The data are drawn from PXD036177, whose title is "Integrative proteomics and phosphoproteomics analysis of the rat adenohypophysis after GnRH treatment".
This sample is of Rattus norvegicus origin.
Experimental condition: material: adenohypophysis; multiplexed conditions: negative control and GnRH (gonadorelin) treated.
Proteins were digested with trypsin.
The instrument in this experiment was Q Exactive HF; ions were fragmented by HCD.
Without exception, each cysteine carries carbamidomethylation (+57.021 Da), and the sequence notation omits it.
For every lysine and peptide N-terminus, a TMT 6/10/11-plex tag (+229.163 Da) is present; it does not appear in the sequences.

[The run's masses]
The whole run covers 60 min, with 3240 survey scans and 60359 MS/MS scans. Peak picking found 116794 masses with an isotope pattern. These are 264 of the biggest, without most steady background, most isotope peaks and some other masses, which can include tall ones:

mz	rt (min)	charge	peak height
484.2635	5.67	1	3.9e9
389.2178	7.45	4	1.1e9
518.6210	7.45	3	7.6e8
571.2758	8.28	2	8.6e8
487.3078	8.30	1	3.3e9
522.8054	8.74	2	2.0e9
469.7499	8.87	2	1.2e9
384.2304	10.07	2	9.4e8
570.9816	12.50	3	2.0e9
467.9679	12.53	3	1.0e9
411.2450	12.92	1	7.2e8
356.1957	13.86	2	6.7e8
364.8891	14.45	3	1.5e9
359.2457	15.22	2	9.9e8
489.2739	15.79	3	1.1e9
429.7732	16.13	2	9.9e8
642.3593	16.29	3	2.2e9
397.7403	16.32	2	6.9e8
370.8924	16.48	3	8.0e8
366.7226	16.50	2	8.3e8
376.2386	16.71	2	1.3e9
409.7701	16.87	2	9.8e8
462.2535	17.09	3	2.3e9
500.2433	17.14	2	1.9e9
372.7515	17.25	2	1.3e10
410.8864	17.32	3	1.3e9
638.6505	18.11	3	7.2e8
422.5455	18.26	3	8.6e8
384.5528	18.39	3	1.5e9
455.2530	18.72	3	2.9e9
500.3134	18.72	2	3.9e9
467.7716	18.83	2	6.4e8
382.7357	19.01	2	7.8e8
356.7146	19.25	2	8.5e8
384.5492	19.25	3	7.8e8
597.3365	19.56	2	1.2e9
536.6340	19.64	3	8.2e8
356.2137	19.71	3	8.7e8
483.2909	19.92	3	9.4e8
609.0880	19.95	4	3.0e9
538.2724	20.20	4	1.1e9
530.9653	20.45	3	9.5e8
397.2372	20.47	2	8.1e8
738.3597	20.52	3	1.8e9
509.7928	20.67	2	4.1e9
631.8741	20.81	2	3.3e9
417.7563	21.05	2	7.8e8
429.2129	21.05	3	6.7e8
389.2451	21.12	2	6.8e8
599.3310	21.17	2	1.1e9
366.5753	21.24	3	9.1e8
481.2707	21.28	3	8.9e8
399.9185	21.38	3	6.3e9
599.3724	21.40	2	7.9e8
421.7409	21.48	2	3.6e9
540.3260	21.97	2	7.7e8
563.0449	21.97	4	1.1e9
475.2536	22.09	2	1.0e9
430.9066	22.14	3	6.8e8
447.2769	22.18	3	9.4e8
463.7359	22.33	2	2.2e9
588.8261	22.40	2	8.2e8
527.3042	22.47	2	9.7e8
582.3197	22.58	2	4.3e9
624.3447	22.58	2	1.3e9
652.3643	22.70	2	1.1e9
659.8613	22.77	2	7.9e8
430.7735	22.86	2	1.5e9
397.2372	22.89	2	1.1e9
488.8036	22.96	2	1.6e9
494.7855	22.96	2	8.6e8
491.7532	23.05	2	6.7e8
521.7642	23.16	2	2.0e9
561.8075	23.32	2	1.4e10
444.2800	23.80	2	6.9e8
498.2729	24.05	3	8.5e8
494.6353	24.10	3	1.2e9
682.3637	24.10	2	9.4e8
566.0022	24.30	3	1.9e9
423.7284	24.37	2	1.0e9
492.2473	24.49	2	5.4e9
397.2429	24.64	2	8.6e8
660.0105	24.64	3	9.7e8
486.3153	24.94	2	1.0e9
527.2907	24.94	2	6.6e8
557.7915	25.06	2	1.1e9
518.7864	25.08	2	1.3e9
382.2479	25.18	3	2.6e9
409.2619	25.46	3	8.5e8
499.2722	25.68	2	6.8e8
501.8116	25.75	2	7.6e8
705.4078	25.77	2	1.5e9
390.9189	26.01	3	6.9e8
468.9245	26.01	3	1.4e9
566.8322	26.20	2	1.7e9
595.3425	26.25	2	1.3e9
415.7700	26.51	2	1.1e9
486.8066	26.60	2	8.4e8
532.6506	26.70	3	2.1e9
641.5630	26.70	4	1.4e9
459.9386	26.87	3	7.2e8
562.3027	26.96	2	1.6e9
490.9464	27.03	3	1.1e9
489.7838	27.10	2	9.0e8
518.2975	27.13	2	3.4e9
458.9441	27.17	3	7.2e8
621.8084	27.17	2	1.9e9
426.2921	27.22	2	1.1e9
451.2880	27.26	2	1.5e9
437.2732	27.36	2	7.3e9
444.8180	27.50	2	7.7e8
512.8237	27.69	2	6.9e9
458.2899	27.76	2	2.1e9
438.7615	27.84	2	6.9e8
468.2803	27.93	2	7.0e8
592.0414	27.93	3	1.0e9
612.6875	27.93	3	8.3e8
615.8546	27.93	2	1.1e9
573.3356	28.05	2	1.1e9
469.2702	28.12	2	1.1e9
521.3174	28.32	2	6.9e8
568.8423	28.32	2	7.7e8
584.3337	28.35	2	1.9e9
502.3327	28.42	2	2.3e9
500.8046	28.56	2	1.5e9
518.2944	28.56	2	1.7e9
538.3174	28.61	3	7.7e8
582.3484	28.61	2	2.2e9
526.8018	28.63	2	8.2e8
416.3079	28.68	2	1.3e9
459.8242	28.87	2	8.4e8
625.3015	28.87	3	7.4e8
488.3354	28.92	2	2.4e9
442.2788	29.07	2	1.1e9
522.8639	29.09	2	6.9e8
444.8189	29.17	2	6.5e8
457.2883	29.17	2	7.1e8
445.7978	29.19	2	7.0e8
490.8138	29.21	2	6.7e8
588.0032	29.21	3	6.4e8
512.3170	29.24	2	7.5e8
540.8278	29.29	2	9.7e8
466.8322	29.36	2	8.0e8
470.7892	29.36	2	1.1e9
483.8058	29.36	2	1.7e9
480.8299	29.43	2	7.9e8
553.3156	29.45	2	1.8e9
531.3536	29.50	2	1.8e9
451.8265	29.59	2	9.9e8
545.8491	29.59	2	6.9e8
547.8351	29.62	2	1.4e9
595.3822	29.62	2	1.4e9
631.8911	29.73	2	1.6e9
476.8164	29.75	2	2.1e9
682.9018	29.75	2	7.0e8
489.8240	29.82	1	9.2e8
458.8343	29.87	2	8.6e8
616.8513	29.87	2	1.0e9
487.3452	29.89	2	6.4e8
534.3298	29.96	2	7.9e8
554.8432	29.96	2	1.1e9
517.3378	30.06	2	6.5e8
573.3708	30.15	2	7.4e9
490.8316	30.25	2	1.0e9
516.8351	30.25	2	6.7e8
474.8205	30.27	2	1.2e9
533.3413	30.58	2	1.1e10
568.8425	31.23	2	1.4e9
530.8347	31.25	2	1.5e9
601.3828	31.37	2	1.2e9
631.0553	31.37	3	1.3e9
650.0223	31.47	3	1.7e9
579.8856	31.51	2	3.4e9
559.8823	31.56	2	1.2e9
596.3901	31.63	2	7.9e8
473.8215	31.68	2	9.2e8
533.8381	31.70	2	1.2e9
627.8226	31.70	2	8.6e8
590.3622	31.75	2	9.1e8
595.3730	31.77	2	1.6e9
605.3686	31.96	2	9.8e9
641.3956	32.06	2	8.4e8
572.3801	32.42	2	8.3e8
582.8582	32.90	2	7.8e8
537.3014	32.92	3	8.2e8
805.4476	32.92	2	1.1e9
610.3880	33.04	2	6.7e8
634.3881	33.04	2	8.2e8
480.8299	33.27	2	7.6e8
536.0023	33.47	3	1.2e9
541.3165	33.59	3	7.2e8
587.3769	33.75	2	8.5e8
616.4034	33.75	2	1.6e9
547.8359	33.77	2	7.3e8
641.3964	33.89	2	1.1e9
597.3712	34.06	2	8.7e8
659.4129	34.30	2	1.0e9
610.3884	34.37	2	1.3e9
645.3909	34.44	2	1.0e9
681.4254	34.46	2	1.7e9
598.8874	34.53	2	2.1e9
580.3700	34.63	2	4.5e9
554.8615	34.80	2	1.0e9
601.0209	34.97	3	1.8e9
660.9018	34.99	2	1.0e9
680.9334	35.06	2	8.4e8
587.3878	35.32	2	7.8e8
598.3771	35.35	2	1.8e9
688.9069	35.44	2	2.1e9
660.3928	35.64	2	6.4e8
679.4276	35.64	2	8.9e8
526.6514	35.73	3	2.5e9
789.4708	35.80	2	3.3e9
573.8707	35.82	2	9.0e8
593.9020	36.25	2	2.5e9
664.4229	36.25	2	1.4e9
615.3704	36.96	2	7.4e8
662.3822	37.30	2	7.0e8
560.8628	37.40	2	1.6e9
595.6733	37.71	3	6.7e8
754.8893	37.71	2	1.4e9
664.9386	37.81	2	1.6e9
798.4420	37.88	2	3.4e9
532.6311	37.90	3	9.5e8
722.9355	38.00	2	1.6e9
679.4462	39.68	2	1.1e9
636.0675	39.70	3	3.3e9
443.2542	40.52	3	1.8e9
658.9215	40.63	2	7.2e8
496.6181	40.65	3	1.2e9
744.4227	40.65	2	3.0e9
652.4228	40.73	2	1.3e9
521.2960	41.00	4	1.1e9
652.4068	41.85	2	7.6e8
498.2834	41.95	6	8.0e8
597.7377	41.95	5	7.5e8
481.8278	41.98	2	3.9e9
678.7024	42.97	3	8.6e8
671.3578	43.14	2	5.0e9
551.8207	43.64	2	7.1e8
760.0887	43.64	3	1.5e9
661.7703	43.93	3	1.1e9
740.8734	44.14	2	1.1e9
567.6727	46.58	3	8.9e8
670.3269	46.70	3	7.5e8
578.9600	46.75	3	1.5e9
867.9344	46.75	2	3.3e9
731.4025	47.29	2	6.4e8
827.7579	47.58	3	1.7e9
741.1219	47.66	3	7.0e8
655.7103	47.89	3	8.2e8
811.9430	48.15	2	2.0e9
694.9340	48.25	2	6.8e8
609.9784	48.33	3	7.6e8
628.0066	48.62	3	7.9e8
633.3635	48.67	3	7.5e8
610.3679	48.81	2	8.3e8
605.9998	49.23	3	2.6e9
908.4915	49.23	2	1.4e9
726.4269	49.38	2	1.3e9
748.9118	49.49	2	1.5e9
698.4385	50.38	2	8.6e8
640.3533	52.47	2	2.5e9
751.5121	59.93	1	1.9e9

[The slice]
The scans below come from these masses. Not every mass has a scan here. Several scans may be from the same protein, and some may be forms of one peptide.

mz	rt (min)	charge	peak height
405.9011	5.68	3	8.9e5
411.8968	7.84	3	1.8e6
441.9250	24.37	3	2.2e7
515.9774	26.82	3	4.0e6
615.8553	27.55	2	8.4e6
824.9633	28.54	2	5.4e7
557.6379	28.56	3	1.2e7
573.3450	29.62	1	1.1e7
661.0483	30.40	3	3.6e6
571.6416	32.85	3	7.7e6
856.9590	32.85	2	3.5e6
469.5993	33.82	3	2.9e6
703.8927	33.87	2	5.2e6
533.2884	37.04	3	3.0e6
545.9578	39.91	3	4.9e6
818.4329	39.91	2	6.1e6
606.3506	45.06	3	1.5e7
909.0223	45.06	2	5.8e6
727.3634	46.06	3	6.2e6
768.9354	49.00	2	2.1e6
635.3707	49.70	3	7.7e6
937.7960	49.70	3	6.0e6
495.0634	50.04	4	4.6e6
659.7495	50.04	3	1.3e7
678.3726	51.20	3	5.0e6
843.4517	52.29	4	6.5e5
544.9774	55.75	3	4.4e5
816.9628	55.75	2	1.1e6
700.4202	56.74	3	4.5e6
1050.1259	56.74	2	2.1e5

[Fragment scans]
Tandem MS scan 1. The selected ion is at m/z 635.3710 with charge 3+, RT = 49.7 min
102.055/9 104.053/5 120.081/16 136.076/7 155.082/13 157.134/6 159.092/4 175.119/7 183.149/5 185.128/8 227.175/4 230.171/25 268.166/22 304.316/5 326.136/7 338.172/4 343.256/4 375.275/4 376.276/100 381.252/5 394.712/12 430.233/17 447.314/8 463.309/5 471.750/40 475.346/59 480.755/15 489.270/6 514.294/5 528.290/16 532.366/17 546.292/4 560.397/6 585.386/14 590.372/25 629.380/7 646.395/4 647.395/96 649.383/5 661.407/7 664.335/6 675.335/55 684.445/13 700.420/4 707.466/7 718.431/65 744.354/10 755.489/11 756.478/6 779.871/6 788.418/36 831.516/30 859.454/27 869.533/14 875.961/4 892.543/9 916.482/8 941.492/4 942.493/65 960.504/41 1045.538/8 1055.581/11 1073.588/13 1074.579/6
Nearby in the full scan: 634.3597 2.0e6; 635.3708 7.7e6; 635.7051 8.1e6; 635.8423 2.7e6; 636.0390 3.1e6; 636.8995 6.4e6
Ion assignments: 376.276 = y1, 475.346 = y2, 590.372 = y3, 647.395 = y4, 718.431 = y5, 831.516 = y6, 489.270 = b2, 546.292 = b3, 675.335 = b4, 788.418 = b5, 859.454 = b6, 960.504 = b7, 1073.588 = b8, 629.380 = y4-H2O, 700.420 = y5-H2O, 942.493 = b7-H2O, 1055.581 = b8-H2O, 157.134 = int. IA-CO, 185.128 = int. IA, 227.175 = int. IL, 102.055 = E immonium, 104.053 = M immonium, 230.171 = whole tag
Peptide: MQGEIATILAGDVK [99%]
Source protein: Probable E3 ubiquitin-protein ligase IRF2BPL (Irf2bpl, Q5EIC4)

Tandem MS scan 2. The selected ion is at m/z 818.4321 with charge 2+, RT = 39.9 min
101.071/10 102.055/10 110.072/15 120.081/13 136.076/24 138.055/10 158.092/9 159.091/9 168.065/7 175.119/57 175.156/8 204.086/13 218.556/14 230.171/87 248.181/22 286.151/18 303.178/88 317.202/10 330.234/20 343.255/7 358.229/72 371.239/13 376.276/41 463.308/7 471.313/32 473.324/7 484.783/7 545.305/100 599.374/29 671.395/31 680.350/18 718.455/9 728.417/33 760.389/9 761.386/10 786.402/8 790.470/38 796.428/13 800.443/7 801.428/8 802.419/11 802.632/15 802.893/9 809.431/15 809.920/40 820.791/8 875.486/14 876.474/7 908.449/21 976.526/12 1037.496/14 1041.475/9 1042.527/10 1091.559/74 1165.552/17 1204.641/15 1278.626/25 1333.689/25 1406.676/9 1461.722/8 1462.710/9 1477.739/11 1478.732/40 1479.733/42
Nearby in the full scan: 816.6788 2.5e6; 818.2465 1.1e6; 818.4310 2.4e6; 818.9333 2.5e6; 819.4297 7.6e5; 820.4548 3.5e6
Ion assignments: 175.119 = y1, 303.178 = y2, 545.305 = y4, 761.386 = y6, 908.449 = y7, 1037.496 = y8, 1165.552 = y9, 1278.626 = y10, 358.229 = b1, 471.313 = b2, 599.374 = b3, 728.417 = b4, 875.486 = b5, 976.526 = b6, 1091.559 = b7, 1204.641 = b8, 1333.689 = b9, 158.092 = y1-NH3, 286.151 = y2-NH3, 330.234 = a1, 809.431 = prec-H2O^2+, 809.920 = prec-NH3^2+, 101.071 = Q immonium, 102.055 = E immonium, 120.081 = F immonium, 230.171 = whole tag
Peptide: QLQEFTDLEQR [99%]
Source protein: Protein phosphatase 1 regulatory subunit 37 (Ppp1r37, B2RYF1)

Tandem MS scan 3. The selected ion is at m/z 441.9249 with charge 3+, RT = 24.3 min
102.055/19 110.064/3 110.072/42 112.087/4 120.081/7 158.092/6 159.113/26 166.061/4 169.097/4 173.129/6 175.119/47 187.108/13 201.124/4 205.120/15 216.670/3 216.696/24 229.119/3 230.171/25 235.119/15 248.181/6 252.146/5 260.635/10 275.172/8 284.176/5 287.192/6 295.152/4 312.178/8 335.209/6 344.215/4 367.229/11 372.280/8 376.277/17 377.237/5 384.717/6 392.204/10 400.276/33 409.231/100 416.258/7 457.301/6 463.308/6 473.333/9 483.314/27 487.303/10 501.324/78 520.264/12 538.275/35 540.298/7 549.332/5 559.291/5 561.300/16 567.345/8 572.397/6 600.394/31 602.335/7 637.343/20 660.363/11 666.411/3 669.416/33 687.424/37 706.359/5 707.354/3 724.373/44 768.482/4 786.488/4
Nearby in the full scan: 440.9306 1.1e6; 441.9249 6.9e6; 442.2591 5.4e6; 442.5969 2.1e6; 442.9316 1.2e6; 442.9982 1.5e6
Ion assignments: 175.119 = y1, 312.178 = y2, 409.231 = y3, 205.120 = y3^2+, 538.275 = y4, 637.343 = y5, 724.373 = y6, 287.192 = b1, 400.276 = b2, 501.324 = b3, 600.394 = b4, 687.424 = b5, 786.488 = b6, 158.092 = y1-NH3, 295.152 = y2-NH3, 392.204 = y3-NH3, 520.264 = y4-H2O, 260.635 = y4-H2O^2+, 706.359 = y6-H2O, 707.354 = y6-NH3, 483.314 = b3-H2O, 669.416 = b5-H2O, 768.482 = b6-H2O, 372.280 = a2, 473.333 = a3, 572.397 = a4, 159.113 = int. VS-CO, 169.097 = int. VS-H2O, 173.129 = int. TV-CO, 187.108 = int. VS, 201.124 = int. TV, 229.119 = int. VE, 235.119 = int. PH, 102.055 = E immonium, 110.072 = H immonium, 112.087 = R-NH3 immonium, 230.171 = whole tag
Peptide: GITVSVEPHR [99%]
Source protein: RCG32973 (Fbll1, A6HDI9)

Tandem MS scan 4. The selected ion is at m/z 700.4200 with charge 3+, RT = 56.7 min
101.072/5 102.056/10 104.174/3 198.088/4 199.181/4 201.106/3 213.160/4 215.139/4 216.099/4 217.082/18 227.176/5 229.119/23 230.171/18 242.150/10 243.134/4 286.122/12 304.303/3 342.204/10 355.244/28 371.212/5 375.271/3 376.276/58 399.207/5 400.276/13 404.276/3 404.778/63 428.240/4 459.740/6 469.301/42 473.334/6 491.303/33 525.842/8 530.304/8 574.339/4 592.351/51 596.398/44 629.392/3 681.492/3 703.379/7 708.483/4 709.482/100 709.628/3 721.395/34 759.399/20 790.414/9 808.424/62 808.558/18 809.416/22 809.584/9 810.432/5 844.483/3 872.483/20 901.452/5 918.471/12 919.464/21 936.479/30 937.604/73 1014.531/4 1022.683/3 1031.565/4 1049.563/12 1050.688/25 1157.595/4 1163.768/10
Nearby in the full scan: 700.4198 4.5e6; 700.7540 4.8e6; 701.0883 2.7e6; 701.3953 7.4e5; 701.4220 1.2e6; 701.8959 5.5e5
Ion assignments: 376.276 = y1, 491.303 = y2, 592.351 = y3, 721.395 = y4, 808.424 = y5, 936.479 = y6, 1049.563 = y7, 400.276 = b2, 596.398 = b4, 709.482 = b5, 808.558 = b6, 937.604 = b7, 1050.688 = b8, 1163.768 = b9, 574.339 = y3-H2O, 703.379 = y4-H2O, 790.414 = y5-H2O, 918.471 = y6-H2O, 919.464 = y6-NH3, 459.740 = y6-H2O^2+, 1031.565 = y7-H2O, 681.492 = a5, 1022.683 = a8, 198.088 = int. QS-H2O, 199.181 = int. LL-CO, 213.160 = int. VL, 215.139 = int. EL-CO, 216.099 = int. QS, 217.082 = int. SE, 227.176 = int. LL, 229.119 = int. VE, 242.150 = int. LQ, 243.134 = int. EL, 342.204 = int. LVE, 101.072 = Q immonium, 102.056 = E immonium, 230.171 = whole tag
Peptide: GLPVLVELLQSETDK [99%]
Source protein: Splicing regulator ARVCF (Arvcf, B4F7F3)

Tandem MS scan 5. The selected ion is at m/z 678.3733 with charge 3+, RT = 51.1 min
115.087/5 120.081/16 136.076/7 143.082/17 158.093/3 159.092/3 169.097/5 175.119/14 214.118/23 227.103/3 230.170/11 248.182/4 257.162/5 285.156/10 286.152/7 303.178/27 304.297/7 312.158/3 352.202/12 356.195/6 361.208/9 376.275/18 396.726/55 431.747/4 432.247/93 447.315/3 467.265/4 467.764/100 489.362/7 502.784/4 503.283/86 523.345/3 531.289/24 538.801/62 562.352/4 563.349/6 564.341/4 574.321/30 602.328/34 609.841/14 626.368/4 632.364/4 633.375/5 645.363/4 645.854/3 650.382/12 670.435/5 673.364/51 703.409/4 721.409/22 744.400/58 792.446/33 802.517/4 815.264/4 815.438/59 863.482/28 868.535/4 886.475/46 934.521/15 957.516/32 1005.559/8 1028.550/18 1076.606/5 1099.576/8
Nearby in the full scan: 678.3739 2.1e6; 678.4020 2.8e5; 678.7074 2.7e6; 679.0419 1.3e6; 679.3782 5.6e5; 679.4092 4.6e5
Ion assignments: 175.119 = y1, 303.178 = y2, 531.289 = y4, 602.328 = y5, 673.364 = y6, 744.400 = y7, 815.438 = y8, 886.475 = y9, 957.516 = y10, 1028.550 = y11, 721.409 = b5, 792.446 = b6, 863.482 = b7, 934.521 = b8, 1005.559 = b9, 158.093 = y1-NH3, 286.152 = y2-NH3, 432.247 = b2-H2O, 632.364 = b4-H2O, 115.087 = int. AA-CO, 143.082 = int. AA, 214.118 = int. AAA, 285.156 = int. AAAA, 136.076 = Y immonium, 230.170 = whole tag
Peptide: YGLSAAAAAAAAAAAAVEQR [99%]
Source protein: Probable E3 ubiquitin-protein ligase IRF2BPL (Irf2bpl, Q5EIC4)

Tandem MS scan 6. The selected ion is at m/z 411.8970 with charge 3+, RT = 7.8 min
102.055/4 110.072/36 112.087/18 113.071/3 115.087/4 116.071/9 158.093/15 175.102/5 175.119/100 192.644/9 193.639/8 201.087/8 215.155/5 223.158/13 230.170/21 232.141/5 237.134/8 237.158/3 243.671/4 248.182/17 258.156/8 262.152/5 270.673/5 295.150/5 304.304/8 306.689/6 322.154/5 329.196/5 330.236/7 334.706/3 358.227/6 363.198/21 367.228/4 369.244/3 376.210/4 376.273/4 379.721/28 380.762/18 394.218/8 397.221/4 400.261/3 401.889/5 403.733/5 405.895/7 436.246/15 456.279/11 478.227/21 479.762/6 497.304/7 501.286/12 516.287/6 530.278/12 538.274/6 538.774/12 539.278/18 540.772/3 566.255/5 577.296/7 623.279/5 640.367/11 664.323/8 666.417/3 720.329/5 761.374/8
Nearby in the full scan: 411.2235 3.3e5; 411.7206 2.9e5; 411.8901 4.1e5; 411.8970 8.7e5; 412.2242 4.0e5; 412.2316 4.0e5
Ion assignments: 175.119 = y1, 363.198 = y3, 478.227 = y4, 577.296 = y5, 664.323 = y6, 761.374 = y7, 193.639 = b1^2+, 237.158 = b2^2+, 329.196 = b4^2+, 436.246 = b6^2+, 479.762 = b7^2+, 530.278 = b8^2+, 158.093 = y1-NH3, 258.156 = y2-H2O, 456.279 = b2-NH3, 640.367 = b4-NH3, 405.895 = prec-H2O^3+, 112.087 = R-NH3 immonium, 230.170 = whole tag
Peptide: RSPSVDSTR [99%]
Source protein: Splicing regulator ARVCF (Arvcf, B4F7F3)

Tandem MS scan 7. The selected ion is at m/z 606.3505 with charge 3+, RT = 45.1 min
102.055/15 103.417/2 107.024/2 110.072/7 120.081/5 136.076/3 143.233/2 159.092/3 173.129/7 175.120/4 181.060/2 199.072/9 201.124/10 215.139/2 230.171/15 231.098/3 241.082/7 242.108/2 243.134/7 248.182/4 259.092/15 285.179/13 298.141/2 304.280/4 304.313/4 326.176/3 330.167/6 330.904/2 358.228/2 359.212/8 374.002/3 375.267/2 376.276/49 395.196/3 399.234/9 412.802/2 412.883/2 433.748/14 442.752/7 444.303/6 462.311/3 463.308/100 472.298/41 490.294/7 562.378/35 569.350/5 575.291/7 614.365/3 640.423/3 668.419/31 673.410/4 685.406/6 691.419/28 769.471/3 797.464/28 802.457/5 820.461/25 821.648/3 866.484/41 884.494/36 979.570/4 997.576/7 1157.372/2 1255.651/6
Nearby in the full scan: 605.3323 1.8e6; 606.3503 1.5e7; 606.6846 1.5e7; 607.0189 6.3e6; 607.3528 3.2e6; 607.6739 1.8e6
Ion assignments: 376.276 = y1, 463.308 = y2, 562.378 = y3, 691.419 = y4, 820.461 = y5, 359.212 = b1, 472.298 = b2, 569.350 = b3, 668.419 = b4, 797.464 = b5, 884.494 = b6, 997.576 = b7, 1255.651 = b9, 673.410 = y4-H2O, 802.457 = y5-H2O, 866.484 = b6-H2O, 979.570 = b7-H2O, 444.303 = a2, 640.423 = a4, 769.471 = a5, 173.129 = int. SI-CO, 201.124 = int. SI, 215.139 = int. IE-CO, 231.098 = int. EE-CO, 241.082 = int. EE-H2O, 243.134 = int. IE, 259.092 = int. EE, 330.167 = int. ESI, 102.055 = E immonium, 230.171 = whole tag
Peptide: EIPVESIEEVSK [99%]
Source protein: Protein O-GlcNAcase (Oga, Q8VIJ5)

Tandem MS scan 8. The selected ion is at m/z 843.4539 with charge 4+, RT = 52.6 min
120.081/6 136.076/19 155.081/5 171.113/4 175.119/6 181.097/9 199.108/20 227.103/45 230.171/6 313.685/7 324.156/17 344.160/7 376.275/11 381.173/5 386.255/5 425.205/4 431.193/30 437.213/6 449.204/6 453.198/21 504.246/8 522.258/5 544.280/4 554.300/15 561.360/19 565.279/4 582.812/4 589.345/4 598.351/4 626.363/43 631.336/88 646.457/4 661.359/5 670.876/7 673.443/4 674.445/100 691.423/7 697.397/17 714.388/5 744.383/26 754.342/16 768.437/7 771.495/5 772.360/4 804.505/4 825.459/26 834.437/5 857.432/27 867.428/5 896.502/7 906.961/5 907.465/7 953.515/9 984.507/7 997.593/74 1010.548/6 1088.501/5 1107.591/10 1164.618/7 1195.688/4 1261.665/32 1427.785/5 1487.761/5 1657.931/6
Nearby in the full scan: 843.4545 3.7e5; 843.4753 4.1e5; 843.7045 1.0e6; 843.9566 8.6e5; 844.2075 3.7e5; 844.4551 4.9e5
Ion assignments: 175.119 = y1, 626.363 = y6, 313.685 = y6^2+, 697.397 = y7, 768.437 = y8, 825.459 = y9, 896.502 = y10, 953.515 = y11, 1010.548 = y12, 1107.591 = y13, 554.300 = y13^2+, 1164.618 = y14, 582.812 = y14^2+, 1261.665 = y15, 631.336 = y15^2+, 1487.761 = y17, 744.383 = y17^2+, 857.432 = y19^2+, 906.961 = y20^2+, 561.360 = b3, 674.445 = b4, 771.495 = b5, 997.593 = b7, 1195.688 = b9, 1657.931 = b13, 1427.785 = b11-H2O, 155.081 = int. PG, 171.113 = int. PT-CO, 181.097 = int. PT-H2O, 199.108 = int. PT, 227.103 = int. PE, 324.156 = int. PPE, 425.205 = int. PEPT, 437.213 = int. PGPGGA, 449.204 = int. PTYS, 453.198 = int. PEPE, 522.258 = int. PPEPT, 661.359 = int. PTYSLV, 120.081 = F immonium, 136.076 = Y immonium, 230.171 = whole tag, 907.465 = y20^2+ iso1
Peptide: LAFLPPEPTYSLVPEPEPGPGGAGAAPSGPLR [99%]
Source protein: Alpha/beta hydrolase domain-containing protein 17A (Abhd17a, Q5XIJ5)

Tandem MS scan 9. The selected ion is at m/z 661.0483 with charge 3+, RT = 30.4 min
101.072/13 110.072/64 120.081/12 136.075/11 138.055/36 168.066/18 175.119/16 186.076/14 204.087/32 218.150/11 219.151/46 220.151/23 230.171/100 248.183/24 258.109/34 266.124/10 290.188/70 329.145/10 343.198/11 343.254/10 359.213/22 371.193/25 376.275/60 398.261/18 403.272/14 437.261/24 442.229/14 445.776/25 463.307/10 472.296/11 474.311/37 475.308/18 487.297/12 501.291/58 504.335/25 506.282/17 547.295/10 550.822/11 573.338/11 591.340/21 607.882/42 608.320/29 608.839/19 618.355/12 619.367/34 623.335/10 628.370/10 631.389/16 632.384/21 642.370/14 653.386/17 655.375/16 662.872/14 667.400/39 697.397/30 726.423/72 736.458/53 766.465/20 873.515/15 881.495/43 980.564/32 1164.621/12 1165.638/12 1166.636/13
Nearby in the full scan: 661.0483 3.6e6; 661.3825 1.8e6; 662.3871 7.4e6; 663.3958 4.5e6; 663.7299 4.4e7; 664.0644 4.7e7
Ion assignments: 376.275 = y1, 504.335 = y2, 667.400 = y3, 766.465 = y4, 881.495 = y5, 980.564 = y6, 398.261 = b2, 736.458 = b5, 873.515 = b6, 437.261 = b6^2+, 501.291 = b7^2+, 550.822 = b8^2+, 655.375 = prec-NH3^3+, 442.229 = int. QVDV, 101.072 = Q immonium, 110.072 = H immonium, 136.075 = Y immonium, 230.171 = whole tag
Peptide: PAPLQHQVDVYQK [99%]
Source protein: Transketolase (Tkt, P50137)

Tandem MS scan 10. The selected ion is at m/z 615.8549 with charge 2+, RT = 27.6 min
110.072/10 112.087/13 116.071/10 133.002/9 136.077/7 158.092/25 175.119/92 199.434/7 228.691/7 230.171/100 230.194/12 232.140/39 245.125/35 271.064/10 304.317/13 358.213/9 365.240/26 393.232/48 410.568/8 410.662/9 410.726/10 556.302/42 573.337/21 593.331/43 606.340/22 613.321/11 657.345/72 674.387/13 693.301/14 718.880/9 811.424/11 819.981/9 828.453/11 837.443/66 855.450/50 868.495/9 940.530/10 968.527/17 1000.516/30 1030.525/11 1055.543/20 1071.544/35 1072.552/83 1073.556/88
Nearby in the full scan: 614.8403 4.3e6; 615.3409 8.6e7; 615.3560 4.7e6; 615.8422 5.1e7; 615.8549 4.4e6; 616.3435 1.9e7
Ion assignments: none made
Peptide: none found

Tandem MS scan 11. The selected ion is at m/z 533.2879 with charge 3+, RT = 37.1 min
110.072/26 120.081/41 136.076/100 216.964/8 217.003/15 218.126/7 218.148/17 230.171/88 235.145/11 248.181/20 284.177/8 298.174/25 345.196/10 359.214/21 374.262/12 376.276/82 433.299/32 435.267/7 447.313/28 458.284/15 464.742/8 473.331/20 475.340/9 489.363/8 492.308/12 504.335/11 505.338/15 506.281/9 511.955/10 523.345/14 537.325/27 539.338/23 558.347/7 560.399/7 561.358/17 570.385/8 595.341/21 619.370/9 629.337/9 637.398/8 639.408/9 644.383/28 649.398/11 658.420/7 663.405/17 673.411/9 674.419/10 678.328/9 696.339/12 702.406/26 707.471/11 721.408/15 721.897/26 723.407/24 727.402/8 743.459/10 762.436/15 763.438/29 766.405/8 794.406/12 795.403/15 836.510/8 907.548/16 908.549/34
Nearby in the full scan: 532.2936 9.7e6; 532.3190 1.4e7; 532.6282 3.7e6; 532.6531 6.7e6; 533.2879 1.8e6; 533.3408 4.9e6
Ion assignments: 376.276 = y1, 523.345 = y2, 727.402 = y4, 345.196 = b1, 458.284 = b2, 595.341 = b3, 298.174 = b3^2+, 464.742 = b6^2+, 505.338 = y2-H2O, 663.405 = y4-CH4SO, 511.955 = prec-CH4SO^3+, 110.072 = H immonium, 120.081 = F immonium, 230.171 = whole tag
Peptide: DLHFEGM[Oxidation]FK [99%]
Source protein: ER membrane protein complex subunit 3 (Emc3, Q5U2V8)

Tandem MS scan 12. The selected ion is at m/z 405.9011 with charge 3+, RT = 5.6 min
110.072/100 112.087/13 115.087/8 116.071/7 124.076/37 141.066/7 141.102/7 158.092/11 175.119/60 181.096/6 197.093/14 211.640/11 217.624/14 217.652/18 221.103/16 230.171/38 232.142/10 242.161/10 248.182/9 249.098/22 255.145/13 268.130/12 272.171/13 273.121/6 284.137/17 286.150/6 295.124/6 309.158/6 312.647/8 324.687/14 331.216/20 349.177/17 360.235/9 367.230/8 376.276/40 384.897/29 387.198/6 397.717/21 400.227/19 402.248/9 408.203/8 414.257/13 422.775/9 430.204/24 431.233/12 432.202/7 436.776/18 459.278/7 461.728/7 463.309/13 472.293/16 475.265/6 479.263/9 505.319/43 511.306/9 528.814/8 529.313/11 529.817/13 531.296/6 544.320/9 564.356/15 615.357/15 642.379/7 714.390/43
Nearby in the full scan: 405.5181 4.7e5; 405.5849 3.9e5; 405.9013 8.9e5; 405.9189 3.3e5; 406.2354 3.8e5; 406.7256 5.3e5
Ion assignments: none made
Peptide: unidentified

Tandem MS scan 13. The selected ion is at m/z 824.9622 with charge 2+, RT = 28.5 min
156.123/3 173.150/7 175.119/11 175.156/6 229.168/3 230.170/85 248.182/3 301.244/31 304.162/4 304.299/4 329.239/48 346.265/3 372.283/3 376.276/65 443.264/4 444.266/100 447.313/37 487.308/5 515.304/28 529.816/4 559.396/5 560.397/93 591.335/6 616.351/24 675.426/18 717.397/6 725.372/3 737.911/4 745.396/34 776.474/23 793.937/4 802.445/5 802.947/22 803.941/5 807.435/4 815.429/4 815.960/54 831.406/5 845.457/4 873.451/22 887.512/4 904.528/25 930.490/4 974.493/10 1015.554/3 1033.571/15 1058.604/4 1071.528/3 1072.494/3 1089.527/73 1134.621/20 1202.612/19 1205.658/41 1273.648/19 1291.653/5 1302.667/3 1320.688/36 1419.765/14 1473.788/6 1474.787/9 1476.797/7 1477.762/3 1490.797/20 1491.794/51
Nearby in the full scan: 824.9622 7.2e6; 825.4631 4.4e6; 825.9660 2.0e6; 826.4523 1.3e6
Ion assignments: 376.276 = y1, 447.313 = y2, 560.397 = y3, 675.426 = y4, 776.474 = y5, 904.528 = y6, 1033.571 = y7, 1134.621 = y8, 1205.658 = y9, 1320.688 = y10, 329.239 = b1, 444.266 = b2, 515.304 = b3, 616.351 = b4, 745.396 = b5, 873.451 = b6, 974.493 = b7, 1089.527 = b8, 1202.612 = b9, 1273.648 = b10, 887.512 = y6-NH3, 1015.554 = y7-H2O, 1302.667 = y10-H2O, 1072.494 = b8-NH3, 301.244 = a1, 487.308 = a3, 717.397 = a5, 845.457 = a6, 815.960 = prec-H2O^2+, 230.170 = whole tag
Peptide: VDATEQTDLAK [99%]
Source protein: Protein disulfide-isomerase A4 (Pdia4, P38659)

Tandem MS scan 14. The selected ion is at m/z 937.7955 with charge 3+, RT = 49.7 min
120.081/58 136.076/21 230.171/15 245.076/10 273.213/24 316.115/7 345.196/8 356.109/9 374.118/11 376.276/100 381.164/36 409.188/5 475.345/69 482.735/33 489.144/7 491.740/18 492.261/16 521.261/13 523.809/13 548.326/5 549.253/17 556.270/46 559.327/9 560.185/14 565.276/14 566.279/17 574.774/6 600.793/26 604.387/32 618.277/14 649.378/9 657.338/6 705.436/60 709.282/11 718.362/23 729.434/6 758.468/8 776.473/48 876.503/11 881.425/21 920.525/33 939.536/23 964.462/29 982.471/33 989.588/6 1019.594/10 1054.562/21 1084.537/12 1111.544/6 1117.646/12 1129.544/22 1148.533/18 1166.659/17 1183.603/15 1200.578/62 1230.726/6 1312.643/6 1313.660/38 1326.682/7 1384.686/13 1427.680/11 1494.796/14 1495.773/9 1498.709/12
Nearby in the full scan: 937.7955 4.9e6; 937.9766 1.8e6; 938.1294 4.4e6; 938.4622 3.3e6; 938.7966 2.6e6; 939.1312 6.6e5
Ion assignments: 376.276 = y1, 475.345 = y2, 604.387 = y3, 705.436 = y4, 776.473 = y5, 939.536 = y6, 1054.562 = y7, 1183.603 = y8, 1312.643 = y9, 1427.680 = y10, 1498.709 = y11, 345.196 = b1, 492.261 = b2, 718.362 = b4, 881.425 = b5, 982.471 = b6, 1129.544 = b7, 1200.578 = b8, 1313.660 = b9, 1384.686 = b10, 758.468 = y5-H2O, 964.462 = b6-H2O, 245.076 = int. DE, 316.115 = int. ADE, 356.109 = int. DEE-H2O, 374.118 = int. DEE, 489.144 = int. DEED, 120.081 = F immonium, 136.076 = Y immonium, 230.171 = whole tag
Peptide: DFPEYTFAIADEEDYATEVK [99%]
Source protein: Protein disulfide-isomerase A4 (Pdia4, P38659)

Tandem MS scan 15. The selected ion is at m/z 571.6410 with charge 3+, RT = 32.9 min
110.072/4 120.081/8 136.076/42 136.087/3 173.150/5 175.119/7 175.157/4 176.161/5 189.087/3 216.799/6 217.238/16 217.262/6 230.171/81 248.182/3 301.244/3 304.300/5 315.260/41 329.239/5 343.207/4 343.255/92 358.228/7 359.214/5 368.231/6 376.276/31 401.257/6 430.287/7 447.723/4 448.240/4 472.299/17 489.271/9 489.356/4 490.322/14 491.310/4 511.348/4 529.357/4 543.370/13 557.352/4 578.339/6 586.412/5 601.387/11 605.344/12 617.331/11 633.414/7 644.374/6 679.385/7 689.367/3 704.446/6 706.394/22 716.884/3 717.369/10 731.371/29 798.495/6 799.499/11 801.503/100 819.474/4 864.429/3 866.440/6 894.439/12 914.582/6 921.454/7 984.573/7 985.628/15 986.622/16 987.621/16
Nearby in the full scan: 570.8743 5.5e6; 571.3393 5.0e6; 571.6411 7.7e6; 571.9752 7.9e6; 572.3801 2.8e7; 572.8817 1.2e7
Ion assignments: 376.276 = y1, 490.322 = y2, 605.344 = y3, 706.394 = y4, 819.474 = y5, 358.228 = b1, 489.271 = b2, 617.331 = b3, 731.371 = b4, 894.439 = b5, 689.367 = y4-NH3, 866.440 = a5, 136.076 = Y immonium, 230.171 = whole tag
Peptide: QMQNYLTDNK [99%]
Source protein: CD63 antigen (Cd63, P28648)

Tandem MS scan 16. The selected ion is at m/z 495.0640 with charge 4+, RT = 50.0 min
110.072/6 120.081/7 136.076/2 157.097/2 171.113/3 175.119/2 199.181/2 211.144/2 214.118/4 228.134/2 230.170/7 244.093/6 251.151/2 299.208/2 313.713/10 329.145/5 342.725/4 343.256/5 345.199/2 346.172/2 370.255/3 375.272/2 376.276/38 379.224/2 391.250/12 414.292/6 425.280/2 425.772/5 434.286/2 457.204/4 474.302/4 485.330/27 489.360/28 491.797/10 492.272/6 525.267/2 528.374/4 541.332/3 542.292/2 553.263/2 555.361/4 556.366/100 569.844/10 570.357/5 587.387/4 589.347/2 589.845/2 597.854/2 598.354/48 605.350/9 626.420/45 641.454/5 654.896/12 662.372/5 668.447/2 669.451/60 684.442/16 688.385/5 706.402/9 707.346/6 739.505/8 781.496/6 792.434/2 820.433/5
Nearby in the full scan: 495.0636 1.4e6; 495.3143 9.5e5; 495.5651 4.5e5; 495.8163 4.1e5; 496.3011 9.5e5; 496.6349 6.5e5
Ion assignments: 376.276 = y1, 489.360 = y2, 626.420 = y3, 313.713 = y3^2+, 739.505 = y4, 370.255 = y4^2+, 434.286 = y5^2+, 491.797 = y6^2+, 541.332 = y7^2+, 569.844 = y8^2+, 598.354 = y9^2+, 654.896 = y10^2+, 343.256 = b1, 414.292 = b2, 485.330 = b3, 556.366 = b4, 669.451 = b5, 425.772 = y5-NH3^2+, 589.347 = y9-H2O^2+, 589.845 = y9-NH3^2+, 528.374 = a4, 641.454 = a5, 157.097 = int. GV, 171.113 = int. LG, 214.118 = int. AAA, 228.134 = int. LGG, 244.093 = int. DQ, 251.151 = int. IH, 329.145 = int. GGVD, 110.072 = H immonium, 230.170 = whole tag
Peptide: LAAAILGGVDQIHIK [99%]
Source protein: RCG32973 (Fbll1, A6HDI9)

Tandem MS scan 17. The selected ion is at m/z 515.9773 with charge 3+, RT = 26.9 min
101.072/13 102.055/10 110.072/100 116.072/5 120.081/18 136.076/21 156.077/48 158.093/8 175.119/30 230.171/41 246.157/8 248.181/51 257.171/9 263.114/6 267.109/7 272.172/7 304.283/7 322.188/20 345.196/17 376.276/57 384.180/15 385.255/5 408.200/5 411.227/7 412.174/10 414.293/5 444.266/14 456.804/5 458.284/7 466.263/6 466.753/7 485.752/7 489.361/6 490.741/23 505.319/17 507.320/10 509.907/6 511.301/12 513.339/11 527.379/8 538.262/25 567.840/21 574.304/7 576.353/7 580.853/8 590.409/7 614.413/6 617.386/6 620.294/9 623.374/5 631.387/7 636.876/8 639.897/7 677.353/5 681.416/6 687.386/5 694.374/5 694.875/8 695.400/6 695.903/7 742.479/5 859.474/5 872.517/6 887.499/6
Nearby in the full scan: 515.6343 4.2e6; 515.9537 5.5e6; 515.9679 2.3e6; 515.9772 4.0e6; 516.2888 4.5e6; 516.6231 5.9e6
Ion assignments: 376.276 = y1, 513.339 = y2, 257.171 = y2^2+, 466.753 = y5^2+, 623.374 = y8^2+, 414.293 = b2, 527.379 = b3, 614.413 = b4, 742.479 = b5, 101.072 = Q immonium, 110.072 = H immonium, 136.076 = Y immonium, 230.171 = whole tag
Peptide: ALISQYQHK [95%]
Source protein: Dedicator of cyto-kinesis 3 (Dock3, F1M4N6)

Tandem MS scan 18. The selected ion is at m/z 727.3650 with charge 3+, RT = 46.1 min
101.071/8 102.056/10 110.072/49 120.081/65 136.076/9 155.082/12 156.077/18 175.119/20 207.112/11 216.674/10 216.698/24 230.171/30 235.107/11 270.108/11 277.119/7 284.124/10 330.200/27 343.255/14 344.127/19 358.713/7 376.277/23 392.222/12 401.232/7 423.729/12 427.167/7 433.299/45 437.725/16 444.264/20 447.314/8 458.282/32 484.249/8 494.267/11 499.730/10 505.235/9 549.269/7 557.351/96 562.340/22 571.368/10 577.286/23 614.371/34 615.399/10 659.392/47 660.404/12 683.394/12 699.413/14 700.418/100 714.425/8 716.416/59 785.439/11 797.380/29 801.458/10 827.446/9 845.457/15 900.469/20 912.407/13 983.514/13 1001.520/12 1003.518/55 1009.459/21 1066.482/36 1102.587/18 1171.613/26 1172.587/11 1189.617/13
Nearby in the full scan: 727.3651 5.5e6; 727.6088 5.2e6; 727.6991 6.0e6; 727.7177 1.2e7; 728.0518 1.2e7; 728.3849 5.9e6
Ion assignments: 175.119 = y1, 797.380 = y7, 912.407 = y8, 1009.459 = y9, 505.235 = y9^2+, 1066.482 = y10, 444.264 = b2, 557.351 = b3, 785.439 = b5, 900.469 = b6, 1001.520 = b7, 1171.613 = b9, 983.514 = b7-H2O, 270.108 = int. GPD, 344.127 = int. PMD, 136.076 = Y immonium, 230.171 = whole tag
Peptide: DVIPMDTLGPDGYSTVDR [99%]
Source protein: Splicing regulator ARVCF (Arvcf, B4F7F3)

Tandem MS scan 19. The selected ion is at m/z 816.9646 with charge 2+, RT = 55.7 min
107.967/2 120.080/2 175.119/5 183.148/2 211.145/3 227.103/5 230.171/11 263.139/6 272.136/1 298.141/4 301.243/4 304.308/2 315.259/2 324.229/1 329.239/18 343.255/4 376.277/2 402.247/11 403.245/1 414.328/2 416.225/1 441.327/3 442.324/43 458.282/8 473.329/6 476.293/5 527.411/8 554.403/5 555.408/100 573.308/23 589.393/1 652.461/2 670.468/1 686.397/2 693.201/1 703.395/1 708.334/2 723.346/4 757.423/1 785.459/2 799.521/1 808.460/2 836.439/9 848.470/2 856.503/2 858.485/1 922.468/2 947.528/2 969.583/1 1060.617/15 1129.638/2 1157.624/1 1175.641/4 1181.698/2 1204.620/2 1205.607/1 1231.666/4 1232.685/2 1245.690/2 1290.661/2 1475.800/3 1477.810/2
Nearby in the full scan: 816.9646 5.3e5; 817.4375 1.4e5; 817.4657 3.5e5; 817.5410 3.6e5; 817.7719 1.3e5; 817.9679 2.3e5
Ion assignments: 175.119 = y1, 402.247 = y3, 848.470 = y7, 947.528 = y8, 1060.617 = y9, 1175.641 = y10, 1290.661 = y11, 343.255 = b1, 458.282 = b2, 573.308 = b3, 686.397 = b4, 785.459 = b5, 856.503 = b6, 969.583 = b7, 1231.666 = b9, 272.136 = y2-NH3, 416.225 = y7-NH3^2+, 1157.624 = y10-H2O, 315.259 = a1, 120.080 = F immonium, 230.171 = whole tag
Peptide: LDN[Deamidated]LVAIFDINR [99%]
Source protein: Transketolase (Tkt, P50137)

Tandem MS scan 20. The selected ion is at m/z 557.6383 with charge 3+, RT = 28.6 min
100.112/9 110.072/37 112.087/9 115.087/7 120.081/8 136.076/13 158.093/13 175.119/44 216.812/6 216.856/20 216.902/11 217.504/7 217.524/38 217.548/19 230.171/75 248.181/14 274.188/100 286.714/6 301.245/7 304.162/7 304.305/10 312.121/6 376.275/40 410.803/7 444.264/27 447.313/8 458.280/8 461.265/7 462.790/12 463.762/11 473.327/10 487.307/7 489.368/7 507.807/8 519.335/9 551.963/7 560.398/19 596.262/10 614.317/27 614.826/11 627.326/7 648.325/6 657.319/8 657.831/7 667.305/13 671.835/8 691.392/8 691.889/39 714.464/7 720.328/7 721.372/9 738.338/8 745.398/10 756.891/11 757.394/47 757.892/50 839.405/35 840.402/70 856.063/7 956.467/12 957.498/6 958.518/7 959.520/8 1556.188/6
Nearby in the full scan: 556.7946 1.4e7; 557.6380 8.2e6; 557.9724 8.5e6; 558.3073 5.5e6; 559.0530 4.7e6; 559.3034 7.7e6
Against scan 13, the neutral mass is about 21.98 Da heavier. Shared peaks include scan 13's b2, b5, y1, y2 and y3.
Ion assignments: 376.275 = y1, 447.313 = y2, 560.398 = y3, 463.762 = y6^2+, 614.317 = y9^2+, 671.835 = y10^2+, 444.264 = b2, 745.398 = b5, 301.245 = a1, 487.307 = a3, 551.963 = prec-NH3^3+, 230.171 = whole tag
Peptide: VDATEQTDLAK with a sodium ion in place of a proton (+21.982 Da); the site is not settled [90%]
Source protein: Protein disulfide-isomerase A4 (Pdia4, P38659)

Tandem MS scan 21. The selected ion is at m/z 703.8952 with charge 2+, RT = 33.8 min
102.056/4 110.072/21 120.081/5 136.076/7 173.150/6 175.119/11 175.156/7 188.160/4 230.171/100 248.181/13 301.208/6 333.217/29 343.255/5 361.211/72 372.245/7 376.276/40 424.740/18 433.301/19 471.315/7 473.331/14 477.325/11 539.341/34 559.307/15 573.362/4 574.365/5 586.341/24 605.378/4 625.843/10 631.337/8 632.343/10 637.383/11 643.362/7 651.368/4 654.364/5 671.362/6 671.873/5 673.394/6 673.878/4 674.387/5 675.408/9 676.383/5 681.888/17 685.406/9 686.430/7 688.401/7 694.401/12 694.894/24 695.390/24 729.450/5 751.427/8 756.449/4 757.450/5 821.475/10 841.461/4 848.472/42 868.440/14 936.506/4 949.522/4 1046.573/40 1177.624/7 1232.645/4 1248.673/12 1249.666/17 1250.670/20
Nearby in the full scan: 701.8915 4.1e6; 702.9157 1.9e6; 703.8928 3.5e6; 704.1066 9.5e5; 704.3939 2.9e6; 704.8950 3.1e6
Ion assignments: 376.276 = y1, 539.341 = y2, 654.364 = y3, 751.427 = y4, 848.472 = y5, 424.740 = y5^2+, 949.522 = y6, 1046.573 = y7, 361.211 = b1, 559.307 = b3, 868.440 = b6, 333.217 = a1, 694.894 = prec-H2O^2+, 136.076 = Y immonium, 230.171 = whole tag, 695.390 = prec-H2O^2+ iso1
Peptide: MPTPPN[Deamidated]YK [99%]
Source protein: Transketolase (Tkt, P50137)

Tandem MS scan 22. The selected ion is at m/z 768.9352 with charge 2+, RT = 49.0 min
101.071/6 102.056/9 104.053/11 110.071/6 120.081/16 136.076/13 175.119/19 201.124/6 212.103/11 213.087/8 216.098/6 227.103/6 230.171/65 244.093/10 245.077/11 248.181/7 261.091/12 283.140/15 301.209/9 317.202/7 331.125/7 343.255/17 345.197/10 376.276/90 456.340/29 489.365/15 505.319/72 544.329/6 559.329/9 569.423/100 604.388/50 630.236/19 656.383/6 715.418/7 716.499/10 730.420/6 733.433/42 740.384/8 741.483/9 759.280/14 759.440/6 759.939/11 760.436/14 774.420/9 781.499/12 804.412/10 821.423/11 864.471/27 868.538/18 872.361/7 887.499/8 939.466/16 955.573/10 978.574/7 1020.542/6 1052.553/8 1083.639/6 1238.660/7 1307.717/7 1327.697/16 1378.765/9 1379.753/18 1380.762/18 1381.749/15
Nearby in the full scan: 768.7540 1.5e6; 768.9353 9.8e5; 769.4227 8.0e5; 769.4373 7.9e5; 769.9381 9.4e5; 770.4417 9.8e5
Ion assignments: 175.119 = y1, 1020.542 = y8, 317.202 = b1, 774.420 = b5, 887.499 = b6, 759.939 = prec-H2O^2+, 101.071 = Q immonium, 102.056 = E immonium, 120.081 = F immonium, 230.171 = whole tag, 760.436 = prec-H2O^2+ iso1
Peptide: SSIQELFQSIR [90%]
Source protein: Dedicator of cyto-kinesis 3 (Dock3, F1M4N6)

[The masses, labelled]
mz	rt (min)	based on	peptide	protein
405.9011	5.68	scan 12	not assigned	-
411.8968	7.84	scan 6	RSPSVDSTR	Arvcf
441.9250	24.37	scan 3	GITVSVEPHR	Fbll1
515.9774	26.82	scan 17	ALISQYQHK	Dock3
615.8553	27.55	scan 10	not assigned	-
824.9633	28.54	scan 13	VDATEQTDLAK	Pdia4
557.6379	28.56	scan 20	VDATEQTDLAK plus a sodium ion in place of a proton (+21.982 Da), site not determined	Pdia4
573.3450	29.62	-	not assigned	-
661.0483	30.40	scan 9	PAPLQHQVDVYQK	Tkt
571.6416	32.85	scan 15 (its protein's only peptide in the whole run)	QMQNYLTDNK	Cd63 (rests on one peptide)
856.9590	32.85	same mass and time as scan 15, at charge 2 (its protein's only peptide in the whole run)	QMQNYLTDNK	Cd63 (rests on one peptide)
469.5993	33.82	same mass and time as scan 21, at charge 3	MPTPPN[Deamidated]YK	Tkt
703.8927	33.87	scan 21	MPTPPN[Deamidated]YK	Tkt
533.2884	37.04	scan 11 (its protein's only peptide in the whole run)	DLHFEGM[Oxidation]FK	Emc3 (rests on one peptide)
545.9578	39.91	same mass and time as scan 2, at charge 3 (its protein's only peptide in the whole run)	QLQEFTDLEQR	Ppp1r37 (rests on one peptide)
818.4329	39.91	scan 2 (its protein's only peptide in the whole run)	QLQEFTDLEQR	Ppp1r37 (rests on one peptide)
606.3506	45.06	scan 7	EIPVESIEEVSK	Oga
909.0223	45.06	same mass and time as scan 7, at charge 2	EIPVESIEEVSK	Oga
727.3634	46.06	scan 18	DVIPMDTLGPDGYSTVDR	Arvcf
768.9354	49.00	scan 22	SSIQELFQSIR	Dock3
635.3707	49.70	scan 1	MQGEIATILAGDVK	Irf2bpl
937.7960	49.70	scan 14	DFPEYTFAIADEEDYATEVK	Pdia4
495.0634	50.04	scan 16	LAAAILGGVDQIHIK	Fbll1
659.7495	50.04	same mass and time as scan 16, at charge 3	LAAAILGGVDQIHIK	Fbll1
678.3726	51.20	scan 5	YGLSAAAAAAAAAAAAVEQR	Irf2bpl
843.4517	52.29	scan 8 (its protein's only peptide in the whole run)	LAFLPPEPTYSLVPEPEPGPGGAGAAPSGPLR	Abhd17a (rests on one peptide)
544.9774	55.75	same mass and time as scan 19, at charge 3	LDN[Deamidated]LVAIFDINR	Tkt
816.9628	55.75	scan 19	LDN[Deamidated]LVAIFDINR	Tkt
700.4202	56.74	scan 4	GLPVLVELLQSETDK	Arvcf
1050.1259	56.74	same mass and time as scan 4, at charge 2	GLPVLVELLQSETDK	Arvcf

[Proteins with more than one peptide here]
- Scans 1 and 5: 2 peptides of Probable E3 ubiquitin-protein ligase IRF2BPL (Irf2bpl, Q5EIC4). These scans cover residues 137-156 and 763-776 of its 783 residues.
- Scans 3 and 16: 2 peptides of RCG32973 (Fbll1, A6HDI9). These scans cover residues 85-94 and 146-160 of its 324 residues.
- Scans 4, 6 and 18: 3 peptides of Splicing regulator ARVCF (Arvcf, B4F7F3). These scans cover residues 343-351, 705-719 and 883-900 of its 973 residues.
- Scans 9, 19 and 21: 3 peptides of Transketolase (Tkt, P50137). These scans cover residues 175-186, 192-204 and 303-310 of its 623 residues.
- Scans 13, 14 and 20: 2 peptides of Protein disulfide-isomerase A4 (Pdia4, P38659). These scans cover residues 233-243 and 442-461 of its 643 residues.
- Scans 17 and 22: 2 peptides of Dedicator of cyto-kinesis 3 (Dock3, F1M4N6). These scans cover residues 758-768 and 1523-1531 of its 2071 residues.